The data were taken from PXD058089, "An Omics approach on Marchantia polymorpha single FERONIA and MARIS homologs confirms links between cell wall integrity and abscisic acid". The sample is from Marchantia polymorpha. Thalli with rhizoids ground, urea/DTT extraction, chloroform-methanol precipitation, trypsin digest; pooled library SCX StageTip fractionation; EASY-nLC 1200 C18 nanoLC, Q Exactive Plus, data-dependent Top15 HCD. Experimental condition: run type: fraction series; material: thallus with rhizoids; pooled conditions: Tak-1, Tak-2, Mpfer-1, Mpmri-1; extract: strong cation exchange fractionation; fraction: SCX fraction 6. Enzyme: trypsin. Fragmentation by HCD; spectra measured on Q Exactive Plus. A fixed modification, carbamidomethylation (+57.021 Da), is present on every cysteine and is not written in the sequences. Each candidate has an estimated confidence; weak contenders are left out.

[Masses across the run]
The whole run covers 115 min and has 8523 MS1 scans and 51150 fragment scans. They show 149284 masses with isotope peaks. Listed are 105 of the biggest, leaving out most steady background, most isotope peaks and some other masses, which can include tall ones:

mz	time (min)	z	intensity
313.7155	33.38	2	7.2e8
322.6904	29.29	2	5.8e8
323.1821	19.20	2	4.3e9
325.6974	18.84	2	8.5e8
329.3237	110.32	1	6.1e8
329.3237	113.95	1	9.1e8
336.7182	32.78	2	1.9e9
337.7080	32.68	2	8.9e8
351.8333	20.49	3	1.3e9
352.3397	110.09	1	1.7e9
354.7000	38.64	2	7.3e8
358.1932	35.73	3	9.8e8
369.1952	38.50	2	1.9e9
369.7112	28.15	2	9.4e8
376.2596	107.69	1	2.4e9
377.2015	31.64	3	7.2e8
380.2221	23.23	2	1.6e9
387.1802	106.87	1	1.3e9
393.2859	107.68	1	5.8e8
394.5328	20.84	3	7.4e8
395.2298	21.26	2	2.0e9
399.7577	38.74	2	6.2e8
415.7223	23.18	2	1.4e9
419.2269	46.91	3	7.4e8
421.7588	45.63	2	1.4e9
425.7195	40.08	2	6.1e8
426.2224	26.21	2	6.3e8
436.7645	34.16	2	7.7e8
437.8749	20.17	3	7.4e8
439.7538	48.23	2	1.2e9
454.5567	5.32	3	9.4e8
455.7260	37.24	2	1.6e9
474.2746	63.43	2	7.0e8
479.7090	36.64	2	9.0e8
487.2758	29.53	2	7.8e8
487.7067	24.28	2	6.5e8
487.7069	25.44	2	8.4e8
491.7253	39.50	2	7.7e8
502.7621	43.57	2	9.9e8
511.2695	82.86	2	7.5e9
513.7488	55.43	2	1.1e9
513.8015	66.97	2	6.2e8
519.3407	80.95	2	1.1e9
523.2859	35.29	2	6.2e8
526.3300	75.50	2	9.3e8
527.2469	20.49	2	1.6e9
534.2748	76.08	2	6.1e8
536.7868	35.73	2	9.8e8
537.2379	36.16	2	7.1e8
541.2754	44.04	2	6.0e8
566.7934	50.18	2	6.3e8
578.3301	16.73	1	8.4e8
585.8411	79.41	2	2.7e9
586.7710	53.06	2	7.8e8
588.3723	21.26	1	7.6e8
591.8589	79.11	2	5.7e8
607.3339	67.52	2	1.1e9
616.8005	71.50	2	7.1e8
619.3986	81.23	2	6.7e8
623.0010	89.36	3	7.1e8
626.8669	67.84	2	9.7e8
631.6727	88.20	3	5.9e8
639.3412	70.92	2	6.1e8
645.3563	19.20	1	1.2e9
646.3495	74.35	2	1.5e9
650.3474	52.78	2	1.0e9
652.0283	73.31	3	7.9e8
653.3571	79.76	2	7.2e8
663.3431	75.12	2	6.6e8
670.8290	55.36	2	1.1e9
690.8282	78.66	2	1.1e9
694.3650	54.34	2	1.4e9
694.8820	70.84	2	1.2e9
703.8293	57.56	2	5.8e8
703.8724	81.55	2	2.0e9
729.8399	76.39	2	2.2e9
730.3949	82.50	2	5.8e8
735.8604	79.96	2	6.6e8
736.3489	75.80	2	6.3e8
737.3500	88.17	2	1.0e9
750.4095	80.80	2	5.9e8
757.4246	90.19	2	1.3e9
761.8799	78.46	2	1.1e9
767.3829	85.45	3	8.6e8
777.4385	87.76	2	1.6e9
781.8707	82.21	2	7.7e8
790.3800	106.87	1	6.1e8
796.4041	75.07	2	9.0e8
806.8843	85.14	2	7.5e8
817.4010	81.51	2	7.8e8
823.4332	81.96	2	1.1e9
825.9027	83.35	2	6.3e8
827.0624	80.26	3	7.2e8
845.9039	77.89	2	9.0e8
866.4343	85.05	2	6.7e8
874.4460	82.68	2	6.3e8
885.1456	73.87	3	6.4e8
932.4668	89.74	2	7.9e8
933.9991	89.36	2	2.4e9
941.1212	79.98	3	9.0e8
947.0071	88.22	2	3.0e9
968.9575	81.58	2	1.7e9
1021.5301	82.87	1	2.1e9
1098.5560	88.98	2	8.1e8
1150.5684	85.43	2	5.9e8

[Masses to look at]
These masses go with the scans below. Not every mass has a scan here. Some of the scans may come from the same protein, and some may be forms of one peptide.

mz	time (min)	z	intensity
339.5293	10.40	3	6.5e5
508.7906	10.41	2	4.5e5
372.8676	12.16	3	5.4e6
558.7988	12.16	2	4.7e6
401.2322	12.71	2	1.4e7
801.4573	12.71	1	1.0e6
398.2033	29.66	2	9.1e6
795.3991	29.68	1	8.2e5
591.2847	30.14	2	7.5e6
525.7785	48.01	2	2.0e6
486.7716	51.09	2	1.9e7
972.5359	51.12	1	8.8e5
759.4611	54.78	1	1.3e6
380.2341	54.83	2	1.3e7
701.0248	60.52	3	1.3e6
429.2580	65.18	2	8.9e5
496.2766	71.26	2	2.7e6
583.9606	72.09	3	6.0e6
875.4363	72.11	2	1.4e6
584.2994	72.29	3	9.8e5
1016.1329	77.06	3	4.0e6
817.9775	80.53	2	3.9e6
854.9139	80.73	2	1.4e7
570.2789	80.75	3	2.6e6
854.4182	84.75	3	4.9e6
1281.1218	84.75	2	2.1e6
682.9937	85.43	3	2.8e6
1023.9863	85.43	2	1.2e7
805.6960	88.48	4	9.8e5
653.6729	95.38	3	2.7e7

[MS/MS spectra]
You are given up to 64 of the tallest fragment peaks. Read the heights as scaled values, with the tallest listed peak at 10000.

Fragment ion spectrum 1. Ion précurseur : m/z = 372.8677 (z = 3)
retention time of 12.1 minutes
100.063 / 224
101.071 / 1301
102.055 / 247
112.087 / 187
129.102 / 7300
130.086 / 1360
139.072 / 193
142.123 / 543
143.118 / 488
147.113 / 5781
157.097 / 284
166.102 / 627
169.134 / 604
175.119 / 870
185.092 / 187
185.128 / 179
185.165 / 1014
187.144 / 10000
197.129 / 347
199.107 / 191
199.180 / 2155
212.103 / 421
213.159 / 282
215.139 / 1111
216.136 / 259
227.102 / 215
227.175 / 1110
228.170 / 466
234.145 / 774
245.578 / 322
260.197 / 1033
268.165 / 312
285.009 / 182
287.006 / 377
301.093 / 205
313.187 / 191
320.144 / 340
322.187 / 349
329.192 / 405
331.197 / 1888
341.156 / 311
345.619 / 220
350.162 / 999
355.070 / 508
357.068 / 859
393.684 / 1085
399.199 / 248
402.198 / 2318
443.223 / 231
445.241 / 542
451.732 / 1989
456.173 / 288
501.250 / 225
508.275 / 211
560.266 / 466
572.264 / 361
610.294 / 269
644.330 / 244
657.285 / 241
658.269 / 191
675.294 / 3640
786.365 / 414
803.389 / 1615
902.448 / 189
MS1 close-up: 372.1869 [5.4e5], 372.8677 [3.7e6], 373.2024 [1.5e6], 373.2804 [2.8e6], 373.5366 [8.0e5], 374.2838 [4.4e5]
Best match: TIVKDDNPSK
Estimated confidence: high, 99%
Close rivals: none
From: Uncharacterized protein (AXG93_1200s1620, A0A176WJA1)
Peak assignments:
  147.11 y1
  234.15 y2
  331.20 y3
  166.10 y3^2
  445.24 y4
  560.27 y5
  675.29 y6
  803.39 y7
  402.20 y7^2
  451.73 y8^2
  508.28 y9^2
  215.14 b2
  129.10 y1-H2O
  130.09 y1-NH3
  216.14 y2-H2O
  313.19 y3-H2O
  157.10 y3-H2O^2
  657.29 y6-H2O
  658.27 y6-NH3
  786.37 y7-NH3
  393.68 y7-NH3^2
  443.22 y8-NH3^2
  197.13 b2-H2O
  187.14 a2
  185.09 PS internal
  185.17 IV-CO internal
  212.10 NP internal
  213.16 IV internal
  228.17 VK internal

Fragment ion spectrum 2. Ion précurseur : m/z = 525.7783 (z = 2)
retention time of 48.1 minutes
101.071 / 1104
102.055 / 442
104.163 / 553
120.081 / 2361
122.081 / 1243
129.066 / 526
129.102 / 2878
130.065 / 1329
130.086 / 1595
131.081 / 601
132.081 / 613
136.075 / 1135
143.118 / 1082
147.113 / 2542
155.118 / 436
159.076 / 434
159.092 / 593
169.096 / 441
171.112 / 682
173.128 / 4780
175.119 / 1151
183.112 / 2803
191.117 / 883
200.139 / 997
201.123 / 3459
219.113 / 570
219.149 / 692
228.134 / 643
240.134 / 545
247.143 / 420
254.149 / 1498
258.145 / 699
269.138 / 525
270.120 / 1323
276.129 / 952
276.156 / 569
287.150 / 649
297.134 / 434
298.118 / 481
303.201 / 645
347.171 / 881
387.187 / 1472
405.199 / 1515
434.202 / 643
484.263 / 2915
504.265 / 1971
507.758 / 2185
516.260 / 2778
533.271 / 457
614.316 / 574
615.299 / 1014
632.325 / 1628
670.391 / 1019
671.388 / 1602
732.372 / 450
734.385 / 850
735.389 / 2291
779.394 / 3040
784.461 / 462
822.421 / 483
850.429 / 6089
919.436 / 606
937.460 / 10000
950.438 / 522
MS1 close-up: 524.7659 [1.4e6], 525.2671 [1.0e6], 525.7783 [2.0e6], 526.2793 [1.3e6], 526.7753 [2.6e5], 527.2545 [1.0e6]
Best match: ISAFQVEEK
Estimated confidence: high, 99%
Close rivals: none
From: N-acetyltransferase domain-containing protein (AXG93_1952s1120, A0A176WNW5)
Peak assignments:
  147.11 y1
  276.16 y2
  405.20 y3
  504.27 y4
  632.33 y5
  779.39 y6
  850.43 y7
  937.46 y8
  201.12 b2
  129.10 y1-H2O
  130.09 y1-NH3
  258.15 y2-H2O
  387.19 y3-H2O
  614.32 y5-H2O
  615.30 y5-NH3
  183.11 b2-H2O
  254.15 b3-H2O
  173.13 a2
  131.08 SA-CO internal
  159.08 SA internal
  191.12 AF-CO internal
  200.14 QV-CO internal
  219.11 AF internal
  228.13 QV internal
  347.17 AFQ internal
  434.20 SAFQ internal
  101.07 imm Q
  102.06 imm E
  120.08 imm F

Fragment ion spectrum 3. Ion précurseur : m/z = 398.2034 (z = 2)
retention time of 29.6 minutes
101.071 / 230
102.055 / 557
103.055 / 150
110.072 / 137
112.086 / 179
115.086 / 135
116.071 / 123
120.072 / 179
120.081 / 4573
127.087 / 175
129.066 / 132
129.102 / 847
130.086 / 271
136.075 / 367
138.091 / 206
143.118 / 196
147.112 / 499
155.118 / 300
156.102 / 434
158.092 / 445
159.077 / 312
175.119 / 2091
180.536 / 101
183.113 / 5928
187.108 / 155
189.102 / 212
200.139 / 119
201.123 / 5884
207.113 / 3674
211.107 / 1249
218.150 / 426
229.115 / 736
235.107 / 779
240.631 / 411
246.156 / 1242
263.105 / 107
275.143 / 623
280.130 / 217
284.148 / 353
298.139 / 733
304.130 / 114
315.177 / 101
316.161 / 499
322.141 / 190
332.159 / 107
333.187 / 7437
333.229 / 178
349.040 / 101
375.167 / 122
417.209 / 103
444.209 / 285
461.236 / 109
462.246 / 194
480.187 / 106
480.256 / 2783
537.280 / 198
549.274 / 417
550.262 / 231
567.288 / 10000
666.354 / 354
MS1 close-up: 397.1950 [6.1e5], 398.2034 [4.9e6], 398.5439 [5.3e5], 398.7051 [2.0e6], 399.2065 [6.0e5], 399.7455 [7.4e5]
Best match: EVSFSAR
Estimated confidence: high, 99%
Close rivals: none
From: Uncharacterized protein (AXG93_1200s1620, A0A176WJA1)
Peak assignments:
  175.12 y1
  246.16 y2
  333.19 y3
  480.26 y4
  240.63 y4^2
  567.29 y5
  284.15 y5^2
  666.35 y6
  229.12 b2
  158.09 y1-NH3
  315.18 y3-H2O
  316.16 y3-NH3
  462.25 y4-H2O
  549.27 y5-H2O
  550.26 y5-NH3
  275.14 y5-H2O^2
  211.11 b2-H2O
  298.14 b3-H2O
  102.06 a1
  201.12 a2
  159.08 SA internal
  187.11 VS internal
  207.11 SF-CO internal
  235.11 SF internal
  304.13 SFS-H2O internal
  322.14 SFS internal
  112.09 imm R-NH3
  120.08 imm F

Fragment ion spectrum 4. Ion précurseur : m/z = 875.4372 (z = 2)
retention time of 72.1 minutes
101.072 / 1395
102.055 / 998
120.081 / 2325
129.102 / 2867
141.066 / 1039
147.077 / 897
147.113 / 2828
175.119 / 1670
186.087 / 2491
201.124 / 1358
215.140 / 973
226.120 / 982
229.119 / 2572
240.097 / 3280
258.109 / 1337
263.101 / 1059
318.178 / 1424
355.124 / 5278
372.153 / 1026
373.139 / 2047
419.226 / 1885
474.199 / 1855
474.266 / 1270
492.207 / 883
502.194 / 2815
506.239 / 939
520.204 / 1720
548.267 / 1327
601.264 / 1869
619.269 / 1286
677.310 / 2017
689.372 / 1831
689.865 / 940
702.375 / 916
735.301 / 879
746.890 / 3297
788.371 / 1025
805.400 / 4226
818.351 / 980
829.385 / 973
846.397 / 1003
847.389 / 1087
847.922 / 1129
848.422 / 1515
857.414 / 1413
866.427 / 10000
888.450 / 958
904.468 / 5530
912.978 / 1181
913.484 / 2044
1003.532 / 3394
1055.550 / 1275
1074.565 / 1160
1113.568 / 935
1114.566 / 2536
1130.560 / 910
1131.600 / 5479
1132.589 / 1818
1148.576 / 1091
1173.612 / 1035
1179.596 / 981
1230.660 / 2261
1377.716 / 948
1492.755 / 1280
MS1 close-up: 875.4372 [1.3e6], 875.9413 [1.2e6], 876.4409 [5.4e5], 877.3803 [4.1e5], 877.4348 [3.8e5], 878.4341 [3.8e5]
Best match: EQDFVQVVKEETGNK
Estimated confidence: high, 99%
Close rivals: none
From: Enoyl reductase (ER) domain-containing protein (AXG93_620s1240, A0A176VRH3)
Peak assignments:
  147.11 y1
  318.18 y3
  419.23 y4
  548.27 y5
  677.31 y6
  805.40 y7
  904.47 y8
  1003.53 y9
  1131.60 y10
  1230.66 y11
  1377.72 y12
  689.37 y12^2
  1492.76 y13
  746.89 y13^2
  258.11 b2
  373.14 b3
  520.20 b4
  619.27 b5
  846.40 b7
  129.10 y1-H2O
  788.37 y7-NH3
  1113.57 y10-H2O
  1114.57 y10-NH3
  240.10 b2-H2O
  355.12 b3-H2O
  502.19 b4-H2O
  601.26 b5-H2O
  829.39 b7-NH3
  1055.55 b9-H2O
  102.06 a1
  492.21 a4
  866.43 parent-H2O^2
  263.10 DF internal
  101.07 imm Q
  120.08 imm F

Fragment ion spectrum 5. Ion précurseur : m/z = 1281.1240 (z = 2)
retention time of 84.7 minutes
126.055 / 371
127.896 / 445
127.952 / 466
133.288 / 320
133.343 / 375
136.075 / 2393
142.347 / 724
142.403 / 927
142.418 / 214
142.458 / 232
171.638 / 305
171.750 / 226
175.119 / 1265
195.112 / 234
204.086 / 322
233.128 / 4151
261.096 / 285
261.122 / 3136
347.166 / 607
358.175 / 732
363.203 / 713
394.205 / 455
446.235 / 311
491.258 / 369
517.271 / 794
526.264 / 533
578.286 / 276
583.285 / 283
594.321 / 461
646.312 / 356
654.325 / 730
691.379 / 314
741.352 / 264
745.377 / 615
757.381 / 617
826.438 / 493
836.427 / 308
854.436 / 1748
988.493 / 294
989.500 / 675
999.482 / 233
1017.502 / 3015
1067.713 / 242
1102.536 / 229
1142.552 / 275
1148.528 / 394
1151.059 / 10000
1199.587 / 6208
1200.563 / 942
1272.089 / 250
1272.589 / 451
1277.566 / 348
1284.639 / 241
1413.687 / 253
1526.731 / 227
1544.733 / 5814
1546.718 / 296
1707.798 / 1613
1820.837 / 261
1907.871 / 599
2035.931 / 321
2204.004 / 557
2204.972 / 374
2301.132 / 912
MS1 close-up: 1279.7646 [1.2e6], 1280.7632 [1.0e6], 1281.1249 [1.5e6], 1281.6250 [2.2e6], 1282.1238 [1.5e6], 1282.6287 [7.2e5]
Best match: YPPPAGASLYPGLECSGVVEAVGDR
Estimated confidence: high, 99%
Close rivals: none
From: Enoyl reductase (ER) domain-containing protein (AXG93_620s1240, A0A176VRH3)
Peak assignments:
  175.12 y1
  347.17 y3
  446.24 y4
  517.27 y5
  646.31 y6
  745.38 y7
  988.49 y10
  1148.53 y11
  1277.57 y12
  1544.73 y15
  1707.80 y16
  1102.54 y22^2
  2301.13 y23
  1151.06 y23^2
  1199.59 y24^2
  261.12 b2
  358.18 b3
  526.26 b5
  583.29 b6
  654.33 b7
  741.35 b8
  854.44 b9
  1017.50 b10
  1413.69 b14
  826.44 y8-H2O
  1526.73 y15-H2O
  1142.55 y23-NH3^2
  836.43 b9-H2O
  999.48 b10-H2O
  233.13 a2
  989.50 a10
  1272.59 parent-NH3^2
  195.11 PP internal
  363.20 PPPA internal
  394.21 PPAGA internal
  491.26 PPPAGA internal
  136.08 imm Y

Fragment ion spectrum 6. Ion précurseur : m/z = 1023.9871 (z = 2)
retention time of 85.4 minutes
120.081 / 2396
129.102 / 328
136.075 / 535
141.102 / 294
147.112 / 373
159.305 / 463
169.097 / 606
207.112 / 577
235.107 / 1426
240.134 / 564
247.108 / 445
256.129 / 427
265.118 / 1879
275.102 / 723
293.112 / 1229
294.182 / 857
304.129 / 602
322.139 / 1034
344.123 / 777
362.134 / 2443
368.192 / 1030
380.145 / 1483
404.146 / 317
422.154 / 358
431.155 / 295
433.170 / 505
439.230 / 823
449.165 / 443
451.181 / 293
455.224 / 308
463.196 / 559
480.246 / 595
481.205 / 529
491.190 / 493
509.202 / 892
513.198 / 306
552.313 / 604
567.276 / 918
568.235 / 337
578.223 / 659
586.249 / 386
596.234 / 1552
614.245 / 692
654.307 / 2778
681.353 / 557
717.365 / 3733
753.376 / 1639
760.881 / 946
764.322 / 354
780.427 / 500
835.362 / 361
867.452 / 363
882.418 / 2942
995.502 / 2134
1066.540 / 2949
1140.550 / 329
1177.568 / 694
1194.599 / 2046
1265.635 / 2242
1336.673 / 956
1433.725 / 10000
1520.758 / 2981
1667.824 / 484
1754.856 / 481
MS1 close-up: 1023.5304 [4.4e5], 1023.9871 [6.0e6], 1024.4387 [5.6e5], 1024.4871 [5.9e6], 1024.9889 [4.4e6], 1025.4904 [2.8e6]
Best match: EYSFSPAAQAIEVSSGEFK
Estimated confidence: high, 99%
Close rivals: none
From: Uncharacterized protein (AXG93_1200s1620, A0A176WJA1)
Peak assignments:
  147.11 y1
  294.18 y2
  480.25 y4
  567.28 y5
  654.31 y6
  753.38 y7
  882.42 y8
  995.50 y9
  1066.54 y10
  1194.60 y11
  1265.64 y12
  1336.67 y13
  1433.73 y14
  717.37 y14^2
  1520.76 y15
  760.88 y15^2
  1667.82 y16
  1754.86 y17
  293.11 b2
  380.15 b3
  614.25 b5
  129.10 y1-H2O
  1177.57 y11-NH3
  275.10 b2-H2O
  362.13 b3-H2O
  509.20 b4-H2O
  596.23 b5-H2O
  764.32 b7-H2O
  835.36 b8-H2O
  265.12 a2
  586.25 a5
  141.10 PA-CO internal
  169.10 PA internal
  207.11 SF-CO internal
  235.11 SF internal
  240.13 PAA internal
  256.13 SPA internal
  304.13 SFS-H2O internal
  322.14 SFS internal
  368.19 PAAQ internal
  439.23 PAAQA internal
  552.31 PAAQAI internal
  120.08 imm F
  136.08 imm Y

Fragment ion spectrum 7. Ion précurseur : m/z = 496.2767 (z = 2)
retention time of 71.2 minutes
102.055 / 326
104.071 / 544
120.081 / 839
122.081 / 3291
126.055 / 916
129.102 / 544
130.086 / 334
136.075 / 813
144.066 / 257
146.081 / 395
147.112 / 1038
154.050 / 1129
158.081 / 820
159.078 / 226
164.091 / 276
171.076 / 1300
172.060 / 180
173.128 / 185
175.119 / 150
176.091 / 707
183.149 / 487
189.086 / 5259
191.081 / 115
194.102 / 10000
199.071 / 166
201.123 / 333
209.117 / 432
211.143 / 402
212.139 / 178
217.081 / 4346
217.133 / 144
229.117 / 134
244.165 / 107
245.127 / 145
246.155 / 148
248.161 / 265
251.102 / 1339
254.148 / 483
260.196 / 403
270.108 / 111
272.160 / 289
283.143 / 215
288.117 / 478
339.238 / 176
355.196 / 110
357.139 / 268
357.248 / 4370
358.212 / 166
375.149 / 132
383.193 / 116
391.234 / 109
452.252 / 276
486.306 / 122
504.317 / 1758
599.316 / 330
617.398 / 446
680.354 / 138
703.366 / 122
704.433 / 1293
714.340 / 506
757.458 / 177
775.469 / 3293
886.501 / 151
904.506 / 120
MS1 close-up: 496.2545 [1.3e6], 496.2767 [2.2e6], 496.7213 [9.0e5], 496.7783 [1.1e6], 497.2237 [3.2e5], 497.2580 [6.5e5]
Best match: SEASIFPLK
Estimated confidence: high, 99%
Close rivals: none
From: N-acetyltransferase domain-containing protein (AXG93_1952s1120, A0A176WNW5)
Peak assignments:
  147.11 y1
  260.20 y2
  357.25 y3
  504.32 y4
  617.40 y5
  704.43 y6
  775.47 y7
  904.51 y8
  217.08 b2
  288.12 b3
  375.15 b4
  129.10 y1-H2O
  130.09 y1-NH3
  339.24 y3-H2O
  486.31 y4-H2O
  757.46 y7-H2O
  886.50 y8-H2O
  199.07 b2-H2O
  270.11 b3-H2O
  357.14 b4-H2O
  714.34 b7-H2O
  189.09 a2
  173.13 SI-CO internal
  183.15 PL-CO internal
  201.12 SI internal
  211.14 PL internal
  217.13 FP-CO internal
  245.13 FP internal
  254.15 ASI-H2O internal
  272.16 ASI internal
  358.21 IFP internal
  102.06 imm E
  120.08 imm F

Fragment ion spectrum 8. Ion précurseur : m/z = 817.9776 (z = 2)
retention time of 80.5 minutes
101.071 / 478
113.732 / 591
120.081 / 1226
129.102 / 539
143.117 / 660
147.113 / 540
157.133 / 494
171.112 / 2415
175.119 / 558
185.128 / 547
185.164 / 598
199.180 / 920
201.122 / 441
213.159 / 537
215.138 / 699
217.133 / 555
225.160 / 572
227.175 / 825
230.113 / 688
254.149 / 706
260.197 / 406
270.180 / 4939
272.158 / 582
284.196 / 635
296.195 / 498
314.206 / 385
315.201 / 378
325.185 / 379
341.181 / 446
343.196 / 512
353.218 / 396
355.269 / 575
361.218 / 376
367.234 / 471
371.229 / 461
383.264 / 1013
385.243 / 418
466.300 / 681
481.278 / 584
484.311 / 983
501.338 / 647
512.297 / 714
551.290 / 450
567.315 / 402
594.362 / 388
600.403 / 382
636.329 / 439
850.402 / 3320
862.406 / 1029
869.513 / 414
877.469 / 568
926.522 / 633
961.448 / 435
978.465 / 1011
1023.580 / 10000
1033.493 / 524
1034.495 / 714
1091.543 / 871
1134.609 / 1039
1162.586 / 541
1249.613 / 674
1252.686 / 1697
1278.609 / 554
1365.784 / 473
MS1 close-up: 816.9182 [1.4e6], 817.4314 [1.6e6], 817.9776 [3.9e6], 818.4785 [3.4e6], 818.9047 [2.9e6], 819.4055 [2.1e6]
Best match: AVVITQPGGPDVLQLK
Estimated confidence: high, 99%
Close rivals: none
From: Enoyl reductase (ER) domain-containing protein (AXG93_620s1240, A0A176VRH3)
Peak assignments:
  147.11 y1
  260.20 y2
  501.34 y4
  600.40 y5
  869.51 y8
  926.52 y9
  1023.58 y10
  512.30 y10^2
  1252.69 y12
  1365.78 y13
  171.11 b2
  270.18 b3
  383.26 b4
  484.31 b5
  1134.61 b12
  129.10 y1-H2O
  371.23 y3-NH3
  567.32 y11-H2O^2
  466.30 b5-H2O
  594.36 b6-H2O
  143.12 a2
  355.27 a4
  185.16 VI-CO internal
  213.16 VI internal
  215.14 IT internal
  230.11 TQ internal
  296.20 VIT-H2O internal
  314.21 VIT internal
  325.19 ITQ-H2O internal
  343.20 ITQ internal
  101.07 imm Q

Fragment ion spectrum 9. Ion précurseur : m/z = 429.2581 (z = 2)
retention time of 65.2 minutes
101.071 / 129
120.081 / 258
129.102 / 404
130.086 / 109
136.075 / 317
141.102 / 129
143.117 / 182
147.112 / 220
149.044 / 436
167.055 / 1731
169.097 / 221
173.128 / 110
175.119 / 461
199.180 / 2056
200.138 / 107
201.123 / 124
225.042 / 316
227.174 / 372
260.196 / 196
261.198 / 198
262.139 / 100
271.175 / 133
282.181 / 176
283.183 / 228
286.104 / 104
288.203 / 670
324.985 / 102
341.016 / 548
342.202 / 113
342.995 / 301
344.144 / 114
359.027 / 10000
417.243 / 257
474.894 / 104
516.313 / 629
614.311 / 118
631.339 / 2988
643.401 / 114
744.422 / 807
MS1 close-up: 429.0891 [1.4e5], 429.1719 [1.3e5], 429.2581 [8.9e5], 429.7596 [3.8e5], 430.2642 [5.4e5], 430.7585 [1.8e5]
Best match: LLDVEIR
Estimated confidence: high, 99%
Close rivals: none
From: Uncharacterized protein (AXG93_4620s1940, A0A176VX34)
Peak assignments:
  175.12 y1
  288.20 y2
  417.24 y3
  516.31 y4
  631.34 y5
  744.42 y6
  227.17 b2
  342.20 b3
  271.18 y2-NH3
  614.31 y5-NH3
  199.18 a2
  344.14 DVE internal

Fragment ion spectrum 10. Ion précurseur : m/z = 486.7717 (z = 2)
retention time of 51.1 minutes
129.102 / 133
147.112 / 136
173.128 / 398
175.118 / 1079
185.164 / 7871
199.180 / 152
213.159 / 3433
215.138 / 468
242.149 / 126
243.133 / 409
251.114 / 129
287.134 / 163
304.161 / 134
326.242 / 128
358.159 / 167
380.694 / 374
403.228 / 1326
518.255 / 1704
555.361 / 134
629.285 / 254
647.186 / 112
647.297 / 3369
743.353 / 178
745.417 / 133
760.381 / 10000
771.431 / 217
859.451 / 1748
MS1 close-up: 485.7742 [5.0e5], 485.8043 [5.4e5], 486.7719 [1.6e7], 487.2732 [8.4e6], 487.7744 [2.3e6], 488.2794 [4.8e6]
Best match: IVIEDVER
Estimated confidence: high, 99%
Close rivals: none
From: Uncharacterized protein (AXG93_1200s1620, A0A176WJA1)
Peak assignments:
  175.12 y1
  304.16 y2
  403.23 y3
  518.26 y4
  647.30 y5
  760.38 y6
  380.69 y6^2
  859.45 y7
  213.16 b2
  326.24 b3
  287.13 y2-NH3
  629.29 y5-H2O
  743.35 y6-NH3
  185.16 a2
  215.14 IE-CO internal
  243.13 IE internal
  358.16 IED internal

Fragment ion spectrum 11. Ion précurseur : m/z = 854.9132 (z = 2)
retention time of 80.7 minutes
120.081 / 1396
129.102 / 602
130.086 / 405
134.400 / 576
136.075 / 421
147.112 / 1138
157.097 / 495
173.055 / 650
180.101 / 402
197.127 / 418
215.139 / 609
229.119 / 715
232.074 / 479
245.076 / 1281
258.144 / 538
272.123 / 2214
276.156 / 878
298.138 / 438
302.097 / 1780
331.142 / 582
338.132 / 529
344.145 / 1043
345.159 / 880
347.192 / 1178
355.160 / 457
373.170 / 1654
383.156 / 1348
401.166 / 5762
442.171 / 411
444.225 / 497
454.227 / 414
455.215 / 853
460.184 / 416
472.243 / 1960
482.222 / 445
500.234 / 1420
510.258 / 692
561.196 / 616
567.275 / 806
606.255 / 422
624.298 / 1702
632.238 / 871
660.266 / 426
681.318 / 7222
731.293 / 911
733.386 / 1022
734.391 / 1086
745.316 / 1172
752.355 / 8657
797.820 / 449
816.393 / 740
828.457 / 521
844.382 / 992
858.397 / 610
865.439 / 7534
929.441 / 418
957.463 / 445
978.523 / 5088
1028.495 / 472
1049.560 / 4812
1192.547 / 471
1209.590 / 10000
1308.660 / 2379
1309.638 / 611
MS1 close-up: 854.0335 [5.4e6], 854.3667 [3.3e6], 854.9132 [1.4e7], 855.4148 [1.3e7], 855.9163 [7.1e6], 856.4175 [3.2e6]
Best match: VGDEVCALLAGGGYAEK
Estimated confidence: high, 99%
Close rivals: none
From: Enoyl reductase (ER) domain-containing protein (AXG93_620s1240, A0A176VRH3)
Peak assignments:
  147.11 y1
  276.16 y2
  347.19 y3
  510.26 y4
  567.28 y5
  624.30 y6
  681.32 y7
  752.36 y8
  865.44 y9
  978.52 y10
  1049.56 y11
  1209.59 y12
  1308.66 y13
  157.10 b2
  272.12 b3
  401.17 b4
  500.23 b5
  660.27 b6
  844.38 b8
  957.46 b9
  130.09 y1-NH3
  258.14 y2-H2O
  383.16 b4-H2O
  482.22 b5-H2O
  129.10 a2
  373.17 a4
  816.39 a8
  173.06 GD internal
  229.12 EV internal
  232.07 CA internal
  245.08 DE internal
  302.10 GDE internal
  331.14 VCA internal
  344.15 DEV internal
  345.16 CAL internal
  444.23 VCAL internal
  460.18 EVCA internal
  136.08 imm Y

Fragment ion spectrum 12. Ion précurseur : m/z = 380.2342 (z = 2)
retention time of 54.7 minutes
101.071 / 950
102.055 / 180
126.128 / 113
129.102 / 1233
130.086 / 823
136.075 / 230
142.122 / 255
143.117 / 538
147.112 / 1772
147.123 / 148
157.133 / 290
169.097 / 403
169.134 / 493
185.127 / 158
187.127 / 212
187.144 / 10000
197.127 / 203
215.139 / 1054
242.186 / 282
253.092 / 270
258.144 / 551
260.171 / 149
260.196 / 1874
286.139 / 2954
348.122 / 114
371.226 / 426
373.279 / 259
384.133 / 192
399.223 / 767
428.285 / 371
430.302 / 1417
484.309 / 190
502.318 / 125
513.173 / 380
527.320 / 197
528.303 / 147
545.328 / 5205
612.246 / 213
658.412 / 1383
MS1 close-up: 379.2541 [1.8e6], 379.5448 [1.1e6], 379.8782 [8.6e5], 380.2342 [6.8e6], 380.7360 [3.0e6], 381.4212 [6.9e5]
Best match: TLDGLIK
Estimated confidence: high, 99%
Close rivals: none
From: Uncharacterized protein (AXG93_1200s1620, A0A176WJA1)
Peak assignments:
  147.11 y1
  260.20 y2
  373.28 y3
  430.30 y4
  545.33 y5
  658.41 y6
  215.14 b2
  129.10 y1-H2O
  130.09 y1-NH3
  242.19 y2-H2O
  527.32 y5-H2O
  528.30 y5-NH3
  197.13 b2-H2O
  187.14 a2
  371.23 parent-H2O^2
  286.14 LDG internal
  399.22 LDGL internal

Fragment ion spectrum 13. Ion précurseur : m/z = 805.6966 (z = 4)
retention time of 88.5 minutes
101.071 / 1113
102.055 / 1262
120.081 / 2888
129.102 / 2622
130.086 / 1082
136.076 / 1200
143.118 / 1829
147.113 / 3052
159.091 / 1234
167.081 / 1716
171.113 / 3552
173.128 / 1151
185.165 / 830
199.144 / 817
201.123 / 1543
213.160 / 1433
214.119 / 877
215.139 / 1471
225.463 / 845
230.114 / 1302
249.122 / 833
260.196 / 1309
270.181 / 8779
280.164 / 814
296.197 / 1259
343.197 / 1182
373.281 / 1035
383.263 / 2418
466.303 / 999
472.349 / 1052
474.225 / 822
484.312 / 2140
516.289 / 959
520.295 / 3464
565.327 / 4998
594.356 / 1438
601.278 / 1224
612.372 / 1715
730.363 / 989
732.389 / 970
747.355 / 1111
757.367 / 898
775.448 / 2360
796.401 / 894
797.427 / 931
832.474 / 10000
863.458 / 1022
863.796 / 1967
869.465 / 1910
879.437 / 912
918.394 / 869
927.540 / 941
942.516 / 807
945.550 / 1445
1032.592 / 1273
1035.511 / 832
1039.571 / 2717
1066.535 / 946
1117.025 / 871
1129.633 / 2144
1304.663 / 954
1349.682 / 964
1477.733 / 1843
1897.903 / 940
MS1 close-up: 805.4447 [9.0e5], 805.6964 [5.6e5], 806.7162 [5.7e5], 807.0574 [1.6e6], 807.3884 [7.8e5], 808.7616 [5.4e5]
Best match: AVVITQPGGPDVLQLKDVEEPSLGSSEVLIK with an M+2 precursor
Estimated confidence: fairly high, 90%
Close rivals: none
From: Enoyl reductase (ER) domain-containing protein (AXG93_620s1240, A0A176VRH3)
Peak assignments:
  147.11 y1
  260.20 y2
  373.28 y3
  472.35 y4
  775.45 y7
  832.47 y8
  945.55 y9
  1032.59 y10
  1129.63 y11
  565.33 y11^2
  869.47 y25^3
  171.11 b2
  270.18 b3
  383.26 b4
  484.31 b5
  612.37 b6
  129.10 y1-H2O
  130.09 y1-NH3
  927.54 y9-H2O
  466.30 b5-H2O
  594.36 b6-H2O
  143.12 a2
  173.13 SL-CO internal
  185.17 VI-CO internal
  199.14 VV internal
  201.12 SL internal
  213.16 VI internal
  215.14 IT internal
  230.11 TQ internal
  343.20 ITQ internal
  101.07 imm Q
  102.06 imm E

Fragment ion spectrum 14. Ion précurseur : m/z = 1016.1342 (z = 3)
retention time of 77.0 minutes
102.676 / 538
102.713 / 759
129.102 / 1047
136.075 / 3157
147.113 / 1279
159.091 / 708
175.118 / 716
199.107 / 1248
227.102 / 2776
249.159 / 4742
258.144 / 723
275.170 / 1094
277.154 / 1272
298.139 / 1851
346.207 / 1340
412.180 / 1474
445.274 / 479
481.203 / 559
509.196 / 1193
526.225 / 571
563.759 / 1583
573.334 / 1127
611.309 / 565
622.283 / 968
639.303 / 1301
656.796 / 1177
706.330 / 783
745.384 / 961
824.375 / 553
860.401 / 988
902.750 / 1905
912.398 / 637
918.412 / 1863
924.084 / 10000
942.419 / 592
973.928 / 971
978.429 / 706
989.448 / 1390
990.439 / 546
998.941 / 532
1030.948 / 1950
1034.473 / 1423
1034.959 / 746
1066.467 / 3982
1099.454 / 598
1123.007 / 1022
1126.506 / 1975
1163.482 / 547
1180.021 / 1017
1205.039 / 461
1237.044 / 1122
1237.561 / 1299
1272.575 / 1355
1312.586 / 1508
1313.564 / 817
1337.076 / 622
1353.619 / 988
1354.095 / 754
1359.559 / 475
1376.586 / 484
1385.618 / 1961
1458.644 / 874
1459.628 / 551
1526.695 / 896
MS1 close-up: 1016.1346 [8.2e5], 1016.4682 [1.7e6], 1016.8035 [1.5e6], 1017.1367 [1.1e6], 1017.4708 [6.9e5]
Best match: LYPEANNLANSM[Oxidation]SVDVWHEDGDQVAQK
Estimated confidence: high, 99%
Close rivals: none
From: Uncharacterized protein (AXG93_1200s1620, A0A176WJA1)
Peak assignments:
  147.11 y1
  275.17 y2
  346.21 y3
  445.27 y4
  573.33 y5
  745.38 y7
  860.40 y8
  989.45 y9
  1126.51 y10
  563.76 y10^2
  1312.59 y11
  656.80 y11^2
  706.33 y12^2
  1526.70 y13
  973.93 y17^2
  1030.95 y18^2
  1066.47 y19^2
  1123.01 y20^2
  1237.04 y22^2
  1272.58 y23^2
  1385.62 y25^2
  924.08 y25^3
  978.43 y26^3
  277.15 b2
  1180.02 b21^2
  129.10 y1-H2O
  258.14 y2-NH3
  1034.47 y19-CH4SO^2
  1353.62 y25-CH4SO^2
  1458.64 y26-NH3^2
  249.16 a2
  199.11 PE-CO internal
  227.10 PE internal
  298.14 PEA internal
  412.18 PEAN internal
  526.23 PEANN internal
  639.30 PEANNL internal
  136.08 imm Y
  159.09 imm W

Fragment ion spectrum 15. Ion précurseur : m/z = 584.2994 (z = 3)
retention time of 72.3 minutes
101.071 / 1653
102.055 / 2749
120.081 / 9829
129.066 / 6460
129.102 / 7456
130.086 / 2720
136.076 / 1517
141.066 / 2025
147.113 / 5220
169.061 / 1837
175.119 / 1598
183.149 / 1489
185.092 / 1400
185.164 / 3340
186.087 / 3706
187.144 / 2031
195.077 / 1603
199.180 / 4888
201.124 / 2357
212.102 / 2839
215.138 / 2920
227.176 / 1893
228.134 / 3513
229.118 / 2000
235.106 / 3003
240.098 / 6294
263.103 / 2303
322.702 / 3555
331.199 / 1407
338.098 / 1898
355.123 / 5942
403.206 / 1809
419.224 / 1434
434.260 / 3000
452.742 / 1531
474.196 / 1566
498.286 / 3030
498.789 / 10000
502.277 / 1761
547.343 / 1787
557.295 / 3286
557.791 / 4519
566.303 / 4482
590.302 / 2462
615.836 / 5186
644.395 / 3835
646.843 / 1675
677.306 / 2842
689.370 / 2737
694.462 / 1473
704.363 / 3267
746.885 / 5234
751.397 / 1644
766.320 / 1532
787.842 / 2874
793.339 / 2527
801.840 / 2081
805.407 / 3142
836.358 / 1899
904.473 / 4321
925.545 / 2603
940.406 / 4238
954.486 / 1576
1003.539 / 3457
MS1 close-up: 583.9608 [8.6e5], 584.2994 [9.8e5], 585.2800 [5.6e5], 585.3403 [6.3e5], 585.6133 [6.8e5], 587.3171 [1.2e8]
Best match: EQDFVQVVKEETGNK with an M+1 precursor
Estimated confidence: fairly high, 90%
Close rivals: none
From: Enoyl reductase (ER) domain-containing protein (AXG93_620s1240, A0A176VRH3)
Peak assignments:
  147.11 y1
  419.22 y4
  677.31 y6
  805.41 y7
  403.21 y7^2
  904.47 y8
  452.74 y8^2
  1003.54 y9
  502.28 y9^2
  566.30 y10^2
  615.84 y11^2
  689.37 y12^2
  746.89 y13^2
  129.10 y1-H2O
  130.09 y1-NH3
  557.30 y10-H2O^2
  557.79 y10-NH3^2
  240.10 b2-H2O
  355.12 b3-H2O
  102.06 a1
  101.07 imm Q
  120.08 imm F

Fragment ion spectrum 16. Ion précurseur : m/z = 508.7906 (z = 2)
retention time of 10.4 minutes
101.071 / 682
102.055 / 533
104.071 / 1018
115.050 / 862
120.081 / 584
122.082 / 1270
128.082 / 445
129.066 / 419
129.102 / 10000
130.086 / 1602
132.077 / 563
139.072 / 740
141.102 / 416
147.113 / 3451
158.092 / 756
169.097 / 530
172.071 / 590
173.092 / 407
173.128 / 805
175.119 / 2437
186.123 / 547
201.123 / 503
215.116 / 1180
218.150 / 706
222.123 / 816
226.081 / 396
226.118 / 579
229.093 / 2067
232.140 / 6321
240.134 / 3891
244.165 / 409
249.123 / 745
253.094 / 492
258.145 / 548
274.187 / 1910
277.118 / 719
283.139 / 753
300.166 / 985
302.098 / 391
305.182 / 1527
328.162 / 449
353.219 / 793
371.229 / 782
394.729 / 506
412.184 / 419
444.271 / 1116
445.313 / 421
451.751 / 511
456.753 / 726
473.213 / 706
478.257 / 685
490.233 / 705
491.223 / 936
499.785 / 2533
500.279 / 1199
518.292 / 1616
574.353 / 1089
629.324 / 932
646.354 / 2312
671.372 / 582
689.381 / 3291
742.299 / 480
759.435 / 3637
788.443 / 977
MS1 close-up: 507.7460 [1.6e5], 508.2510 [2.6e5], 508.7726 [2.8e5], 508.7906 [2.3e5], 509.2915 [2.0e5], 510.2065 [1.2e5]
Best match: EKIQNVSAK
Estimated confidence: high, 99%
Close rivals: none
From: Uncharacterized protein (AXG93_3810s1100, A0A176VE94)
Peak assignments:
  147.11 y1
  218.15 y2
  305.18 y3
  518.29 y5
  646.35 y6
  759.44 y7
  444.27 y8^2
  258.15 b2
  371.23 b3
  129.10 y1-H2O
  130.09 y1-NH3
  201.12 y2-NH3
  629.32 y6-NH3
  240.13 b2-H2O
  353.22 b3-H2O
  102.06 a1
  499.79 parent-H2O^2
  500.28 parent-NH3^2
  101.07 imm Q

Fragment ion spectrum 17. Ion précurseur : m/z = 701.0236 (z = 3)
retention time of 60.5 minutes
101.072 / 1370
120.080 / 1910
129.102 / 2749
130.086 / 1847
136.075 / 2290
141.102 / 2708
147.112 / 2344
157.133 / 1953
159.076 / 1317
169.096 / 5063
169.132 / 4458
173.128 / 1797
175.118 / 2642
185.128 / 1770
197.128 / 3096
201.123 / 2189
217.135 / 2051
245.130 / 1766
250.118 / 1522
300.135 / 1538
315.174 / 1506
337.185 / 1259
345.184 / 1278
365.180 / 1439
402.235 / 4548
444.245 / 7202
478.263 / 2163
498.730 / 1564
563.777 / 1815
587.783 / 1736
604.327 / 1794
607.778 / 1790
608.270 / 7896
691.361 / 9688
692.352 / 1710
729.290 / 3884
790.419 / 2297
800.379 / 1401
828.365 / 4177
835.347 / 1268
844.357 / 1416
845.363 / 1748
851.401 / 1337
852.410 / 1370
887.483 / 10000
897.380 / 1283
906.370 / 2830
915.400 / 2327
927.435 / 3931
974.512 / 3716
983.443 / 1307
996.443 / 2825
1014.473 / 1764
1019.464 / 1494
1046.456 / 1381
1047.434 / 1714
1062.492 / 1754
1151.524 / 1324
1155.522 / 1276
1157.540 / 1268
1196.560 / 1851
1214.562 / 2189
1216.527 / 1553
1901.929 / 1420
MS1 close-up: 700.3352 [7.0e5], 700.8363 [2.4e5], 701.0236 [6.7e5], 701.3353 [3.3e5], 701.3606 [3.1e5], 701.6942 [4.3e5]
Best match: GTCSSHVVVSLSPVSTTPSAK
Estimated confidence: high, 99%
Close rivals: none
From: Uncharacterized protein (AXG93_1200s1620, A0A176WJA1)
Peak assignments:
  147.11 y1
  402.24 y4
  604.33 y6
  691.36 y7
  790.42 y8
  887.48 y9
  444.25 y9^2
  974.51 y10
  159.08 b2
  729.29 b7
  828.37 b8
  927.44 b9
  1014.47 b10
  129.10 y1-H2O
  130.09 y1-NH3
  201.12 y2-NH3
  996.44 b10-H2O
  498.73 b10-H2O^2
  1196.56 b12-H2O
  169.13 PV-CO internal
  197.13 PV internal

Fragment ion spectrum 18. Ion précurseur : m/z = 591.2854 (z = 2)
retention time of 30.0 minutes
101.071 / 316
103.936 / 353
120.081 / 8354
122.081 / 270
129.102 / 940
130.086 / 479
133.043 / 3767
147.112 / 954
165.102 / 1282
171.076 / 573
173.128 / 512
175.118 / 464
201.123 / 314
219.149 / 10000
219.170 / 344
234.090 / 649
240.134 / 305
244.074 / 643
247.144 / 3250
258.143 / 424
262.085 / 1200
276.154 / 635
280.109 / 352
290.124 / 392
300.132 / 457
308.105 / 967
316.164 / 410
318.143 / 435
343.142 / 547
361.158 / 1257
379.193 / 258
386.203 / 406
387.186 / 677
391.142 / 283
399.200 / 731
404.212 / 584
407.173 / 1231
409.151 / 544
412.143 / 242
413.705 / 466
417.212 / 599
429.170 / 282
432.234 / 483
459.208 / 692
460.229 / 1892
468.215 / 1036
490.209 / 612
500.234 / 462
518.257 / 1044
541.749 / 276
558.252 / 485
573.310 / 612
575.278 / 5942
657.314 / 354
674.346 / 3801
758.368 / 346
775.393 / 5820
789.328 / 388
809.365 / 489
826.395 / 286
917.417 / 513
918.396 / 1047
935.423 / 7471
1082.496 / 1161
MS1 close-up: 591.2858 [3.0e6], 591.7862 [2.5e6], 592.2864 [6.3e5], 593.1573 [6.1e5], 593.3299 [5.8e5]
Best match: VFCTVGNQEK
Estimated confidence: high, 99%
Close rivals: none
From: Enoyl reductase (ER) domain-containing protein (AXG93_620s1240, A0A176VRH3)
Peak assignments:
  147.11 y1
  276.15 y2
  404.21 y3
  518.26 y4
  575.28 y5
  674.35 y6
  775.39 y7
  935.42 y8
  468.22 y8^2
  1082.50 y9
  541.75 y9^2
  247.14 b2
  407.17 b3
  129.10 y1-H2O
  130.09 y1-NH3
  258.14 y2-H2O
  386.20 y3-H2O
  387.19 y3-NH3
  558.25 y5-NH3
  657.31 y6-NH3
  758.37 y7-NH3
  379.19 y7-H2O^2
  917.42 y8-H2O
  918.40 y8-NH3
  459.21 y8-H2O^2
  490.21 b4-H2O
  219.15 a2
  173.13 TV-CO internal
  201.12 TV internal
  234.09 CT-CO internal
  244.07 CT-H2O internal
  262.09 CT internal
  280.11 FC-CO internal
  300.13 GNQ internal
  308.11 FC internal
  391.14 FCT-H2O internal
  399.20 VGNQ internal
  409.15 FCT internal
  429.17 GNQE internal
  101.07 imm Q
  120.08 imm F
  133.04 imm C(cam)

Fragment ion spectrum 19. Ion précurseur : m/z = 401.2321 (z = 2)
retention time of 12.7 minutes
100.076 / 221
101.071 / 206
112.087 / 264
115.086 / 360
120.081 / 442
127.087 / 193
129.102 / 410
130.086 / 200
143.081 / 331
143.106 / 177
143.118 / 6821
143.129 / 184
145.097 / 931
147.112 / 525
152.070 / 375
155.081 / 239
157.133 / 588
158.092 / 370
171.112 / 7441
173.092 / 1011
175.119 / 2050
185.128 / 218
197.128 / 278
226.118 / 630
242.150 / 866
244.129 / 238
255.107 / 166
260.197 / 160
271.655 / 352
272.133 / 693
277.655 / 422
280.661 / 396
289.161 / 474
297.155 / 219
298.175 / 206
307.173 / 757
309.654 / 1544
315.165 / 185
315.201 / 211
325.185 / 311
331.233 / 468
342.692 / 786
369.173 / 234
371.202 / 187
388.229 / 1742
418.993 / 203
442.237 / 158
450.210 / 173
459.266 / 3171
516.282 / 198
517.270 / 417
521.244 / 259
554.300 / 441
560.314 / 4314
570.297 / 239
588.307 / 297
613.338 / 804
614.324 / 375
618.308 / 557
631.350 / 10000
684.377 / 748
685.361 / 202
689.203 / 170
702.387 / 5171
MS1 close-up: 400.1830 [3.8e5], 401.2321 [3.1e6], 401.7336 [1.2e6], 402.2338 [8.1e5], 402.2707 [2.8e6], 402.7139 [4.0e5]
Best match: VAATAVNR
Estimated confidence: high, 99%
Close rivals: none
From: Enoyl reductase (ER) domain-containing protein (AXG93_620s1240, A0A176VRH3)
Peak assignments:
  175.12 y1
  289.16 y2
  388.23 y3
  459.27 y4
  560.31 y5
  280.66 y5^2
  631.35 y6
  702.39 y7
  171.11 b2
  242.15 b3
  158.09 y1-NH3
  272.13 y2-NH3
  371.20 y3-NH3
  442.24 y4-NH3
  271.66 y5-H2O^2
  613.34 y6-H2O
  614.32 y6-NH3
  307.17 y6-H2O^2
  684.38 y7-H2O
  685.36 y7-NH3
  342.69 y7-H2O^2
  325.19 b4-H2O
  143.12 a2
  115.09 AA-CO internal
  143.08 AA internal
  145.10 AT-CO internal
  155.08 AT-H2O internal
  173.09 AT internal
  226.12 AAT-H2O internal
  244.13 AAT internal
  315.17 AATA internal
  112.09 imm R-NH3

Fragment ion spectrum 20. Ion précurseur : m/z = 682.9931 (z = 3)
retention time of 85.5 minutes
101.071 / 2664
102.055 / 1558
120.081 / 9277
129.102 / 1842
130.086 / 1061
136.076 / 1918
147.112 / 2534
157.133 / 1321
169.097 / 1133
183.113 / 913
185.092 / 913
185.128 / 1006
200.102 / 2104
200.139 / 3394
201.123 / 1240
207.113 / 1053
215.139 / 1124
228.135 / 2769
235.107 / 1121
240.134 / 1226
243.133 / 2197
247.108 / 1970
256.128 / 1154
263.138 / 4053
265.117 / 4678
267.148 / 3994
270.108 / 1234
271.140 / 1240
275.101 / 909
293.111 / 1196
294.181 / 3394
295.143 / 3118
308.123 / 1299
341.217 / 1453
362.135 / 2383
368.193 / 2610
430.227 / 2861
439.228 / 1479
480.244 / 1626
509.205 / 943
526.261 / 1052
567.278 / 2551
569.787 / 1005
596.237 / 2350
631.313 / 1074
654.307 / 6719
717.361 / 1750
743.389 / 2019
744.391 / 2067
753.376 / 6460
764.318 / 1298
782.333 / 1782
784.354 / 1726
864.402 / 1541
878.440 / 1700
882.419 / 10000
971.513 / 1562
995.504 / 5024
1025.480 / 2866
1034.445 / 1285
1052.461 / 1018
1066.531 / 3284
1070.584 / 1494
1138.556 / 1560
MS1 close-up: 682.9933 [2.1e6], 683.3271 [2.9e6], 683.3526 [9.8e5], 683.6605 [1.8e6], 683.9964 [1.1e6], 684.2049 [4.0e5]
Same neutral mass as scan 6, in a different charge state and at about the same time. Recurring here: scan 6's y4, y5, y6, y7, y8, y9, y10 and y14^2.
Best match: EYSFSPAAQAIEVSSGEFK
Estimated confidence: high, 99%
Close rivals: none
From: Uncharacterized protein (AXG93_1200s1620, A0A176WJA1)
Peak assignments:
  147.11 y1
  294.18 y2
  480.24 y4
  567.28 y5
  654.31 y6
  753.38 y7
  882.42 y8
  995.50 y9
  1066.53 y10
  717.36 y14^2
  293.11 b2
  782.33 b7
  1052.46 b10
  129.10 y1-H2O
  130.09 y1-NH3
  864.40 y8-H2O
  275.10 b2-H2O
  362.14 b3-H2O
  509.21 b4-H2O
  596.24 b5-H2O
  764.32 b7-H2O
  1034.45 b10-H2O
  102.06 a1
  265.12 a2
  157.13 AI-CO internal
  169.10 PA internal
  185.09 SP internal
  185.13 AI internal
  200.10 AQ internal
  207.11 SF-CO internal
  215.14 IE-CO internal
  235.11 SF internal
  240.13 PAA internal
  243.13 IE internal
  256.13 SPA internal
  271.14 AAQ internal
  368.19 PAAQ internal
  439.23 PAAQA internal
  101.07 imm Q
  120.08 imm F
  136.08 imm Y

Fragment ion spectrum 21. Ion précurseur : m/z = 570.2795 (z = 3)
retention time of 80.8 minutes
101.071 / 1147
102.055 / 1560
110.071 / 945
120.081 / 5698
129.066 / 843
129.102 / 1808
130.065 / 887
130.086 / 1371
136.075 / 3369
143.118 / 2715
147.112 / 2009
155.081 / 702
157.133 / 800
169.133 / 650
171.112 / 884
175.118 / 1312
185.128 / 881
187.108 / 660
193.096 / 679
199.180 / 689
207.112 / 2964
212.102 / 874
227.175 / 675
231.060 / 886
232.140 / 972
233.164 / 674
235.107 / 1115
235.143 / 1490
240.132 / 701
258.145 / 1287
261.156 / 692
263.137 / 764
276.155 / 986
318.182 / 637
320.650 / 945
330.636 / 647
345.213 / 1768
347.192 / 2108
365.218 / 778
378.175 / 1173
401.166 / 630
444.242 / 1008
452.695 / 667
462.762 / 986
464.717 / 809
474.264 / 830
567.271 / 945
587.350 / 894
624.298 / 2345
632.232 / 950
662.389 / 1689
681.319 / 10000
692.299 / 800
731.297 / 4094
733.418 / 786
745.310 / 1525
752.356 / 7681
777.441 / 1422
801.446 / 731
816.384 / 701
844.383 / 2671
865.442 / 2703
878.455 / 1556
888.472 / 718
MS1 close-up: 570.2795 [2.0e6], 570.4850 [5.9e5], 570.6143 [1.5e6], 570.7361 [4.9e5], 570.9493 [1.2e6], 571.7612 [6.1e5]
The same neutral mass as scan 11, in a different charge state and at about the same time. Recurring here: that scan's y1, y2, y3, y5, y6, y7, y8 and y9.
Best match: VGDEVCALLAGGGYAEK
Estimated confidence: high, 99%
Close rivals: none
From: Enoyl reductase (ER) domain-containing protein (AXG93_620s1240, A0A176VRH3)
Peak assignments:
  147.11 y1
  276.16 y2
  347.19 y3
  567.27 y5
  624.30 y6
  681.32 y7
  752.36 y8
  865.44 y9
  401.17 b4
  731.30 b7
  844.38 b8
  130.09 y1-NH3
  258.15 y2-H2O
  129.10 a2
  101.07 AG-CO internal
  129.07 AG internal
  157.13 AL-CO internal
  185.13 AL internal
  199.18 LL-CO internal
  207.11 YA-CO internal
  227.18 LL internal
  235.11 YA internal
  102.06 imm E
  136.08 imm Y

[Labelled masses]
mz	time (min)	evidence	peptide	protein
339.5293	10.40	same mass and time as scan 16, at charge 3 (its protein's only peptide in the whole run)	EKIQNVSAK	Uncharacterized protein (A0A176VE94) (rests on one peptide)
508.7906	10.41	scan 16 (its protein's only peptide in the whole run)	EKIQNVSAK	Uncharacterized protein (A0A176VE94) (rests on one peptide)
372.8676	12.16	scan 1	TIVKDDNPSK	Uncharacterized protein (A0A176WJA1)
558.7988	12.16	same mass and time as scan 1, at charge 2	TIVKDDNPSK	Uncharacterized protein (A0A176WJA1)
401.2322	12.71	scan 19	VAATAVNR	Enoyl reductase (ER) domain-containing protein (A0A176VRH3)
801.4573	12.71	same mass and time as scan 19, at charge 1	VAATAVNR	Enoyl reductase (ER) domain-containing protein (A0A176VRH3)
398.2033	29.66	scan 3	EVSFSAR	Uncharacterized protein (A0A176WJA1)
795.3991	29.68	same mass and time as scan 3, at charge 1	EVSFSAR	Uncharacterized protein (A0A176WJA1)
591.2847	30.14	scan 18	VFCTVGNQEK	Enoyl reductase (ER) domain-containing protein (A0A176VRH3)
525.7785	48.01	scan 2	ISAFQVEEK	N-acetyltransferase domain-containing protein (A0A176WNW5)
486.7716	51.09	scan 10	IVIEDVER	Uncharacterized protein (A0A176WJA1)
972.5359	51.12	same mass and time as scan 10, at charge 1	IVIEDVER	Uncharacterized protein (A0A176WJA1)
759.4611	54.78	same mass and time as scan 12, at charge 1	TLDGLIK	Uncharacterized protein (A0A176WJA1)
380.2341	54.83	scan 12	TLDGLIK	Uncharacterized protein (A0A176WJA1)
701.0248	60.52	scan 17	GTCSSHVVVSLSPVSTTPSAK	Uncharacterized protein (A0A176WJA1)
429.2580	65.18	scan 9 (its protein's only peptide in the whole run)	LLDVEIR	Uncharacterized protein (A0A176VX34) (rests on one peptide)
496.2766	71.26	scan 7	SEASIFPLK	N-acetyltransferase domain-containing protein (A0A176WNW5)
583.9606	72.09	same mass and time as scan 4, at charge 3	EQDFVQVVKEETGNK	Enoyl reductase (ER) domain-containing protein (A0A176VRH3)
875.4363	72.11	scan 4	EQDFVQVVKEETGNK	Enoyl reductase (ER) domain-containing protein (A0A176VRH3)
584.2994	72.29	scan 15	EQDFVQVVKEETGNK with an M+1 precursor	Enoyl reductase (ER) domain-containing protein (A0A176VRH3)
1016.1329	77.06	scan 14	LYPEANNLANSM[Oxidation]SVDVWHEDGDQVAQK	Uncharacterized protein (A0A176WJA1)
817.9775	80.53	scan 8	AVVITQPGGPDVLQLK	Enoyl reductase (ER) domain-containing protein (A0A176VRH3)
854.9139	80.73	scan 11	VGDEVCALLAGGGYAEK	Enoyl reductase (ER) domain-containing protein (A0A176VRH3)
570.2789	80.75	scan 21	VGDEVCALLAGGGYAEK	Enoyl reductase (ER) domain-containing protein (A0A176VRH3)
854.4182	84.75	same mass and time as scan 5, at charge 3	YPPPAGASLYPGLECSGVVEAVGDR	Enoyl reductase (ER) domain-containing protein (A0A176VRH3)
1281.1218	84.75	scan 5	YPPPAGASLYPGLECSGVVEAVGDR	Enoyl reductase (ER) domain-containing protein (A0A176VRH3)
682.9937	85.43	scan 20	EYSFSPAAQAIEVSSGEFK	Uncharacterized protein (A0A176WJA1)
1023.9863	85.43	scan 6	EYSFSPAAQAIEVSSGEFK	Uncharacterized protein (A0A176WJA1)
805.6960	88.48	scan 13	AVVITQPGGPDVLQLKDVEEPSLGSSEVLIK with an M+2 precursor	Enoyl reductase (ER) domain-containing protein (A0A176VRH3)
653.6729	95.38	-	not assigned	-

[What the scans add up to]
- Scans 1, 3, 6, 10, 12, 14, 17 and 20: 7 peptides of Uncharacterized protein (AXG93_1200s1620, A0A176WJA1). These scans cover residues 65-71, 352-359, 512-532, 691-717, 982-1007 and 1065-1074 of its 1266 residues.
- Scans 2 and 7: 2 peptides of N-acetyltransferase domain-containing protein (AXG93_1952s1120, A0A176WNW5). These scans cover residues 404-412 and 603-611 of its 1014 residues.
- Scans 4, 5, 8, 11, 13, 15, 18, 19 and 21: 7 peptides of Enoyl reductase (ER) domain-containing protein (AXG93_620s1240, A0A176VRH3). These scans cover residues 23-61, 71-95, 101-117, 187-196 and 213-227 of its 345 residues.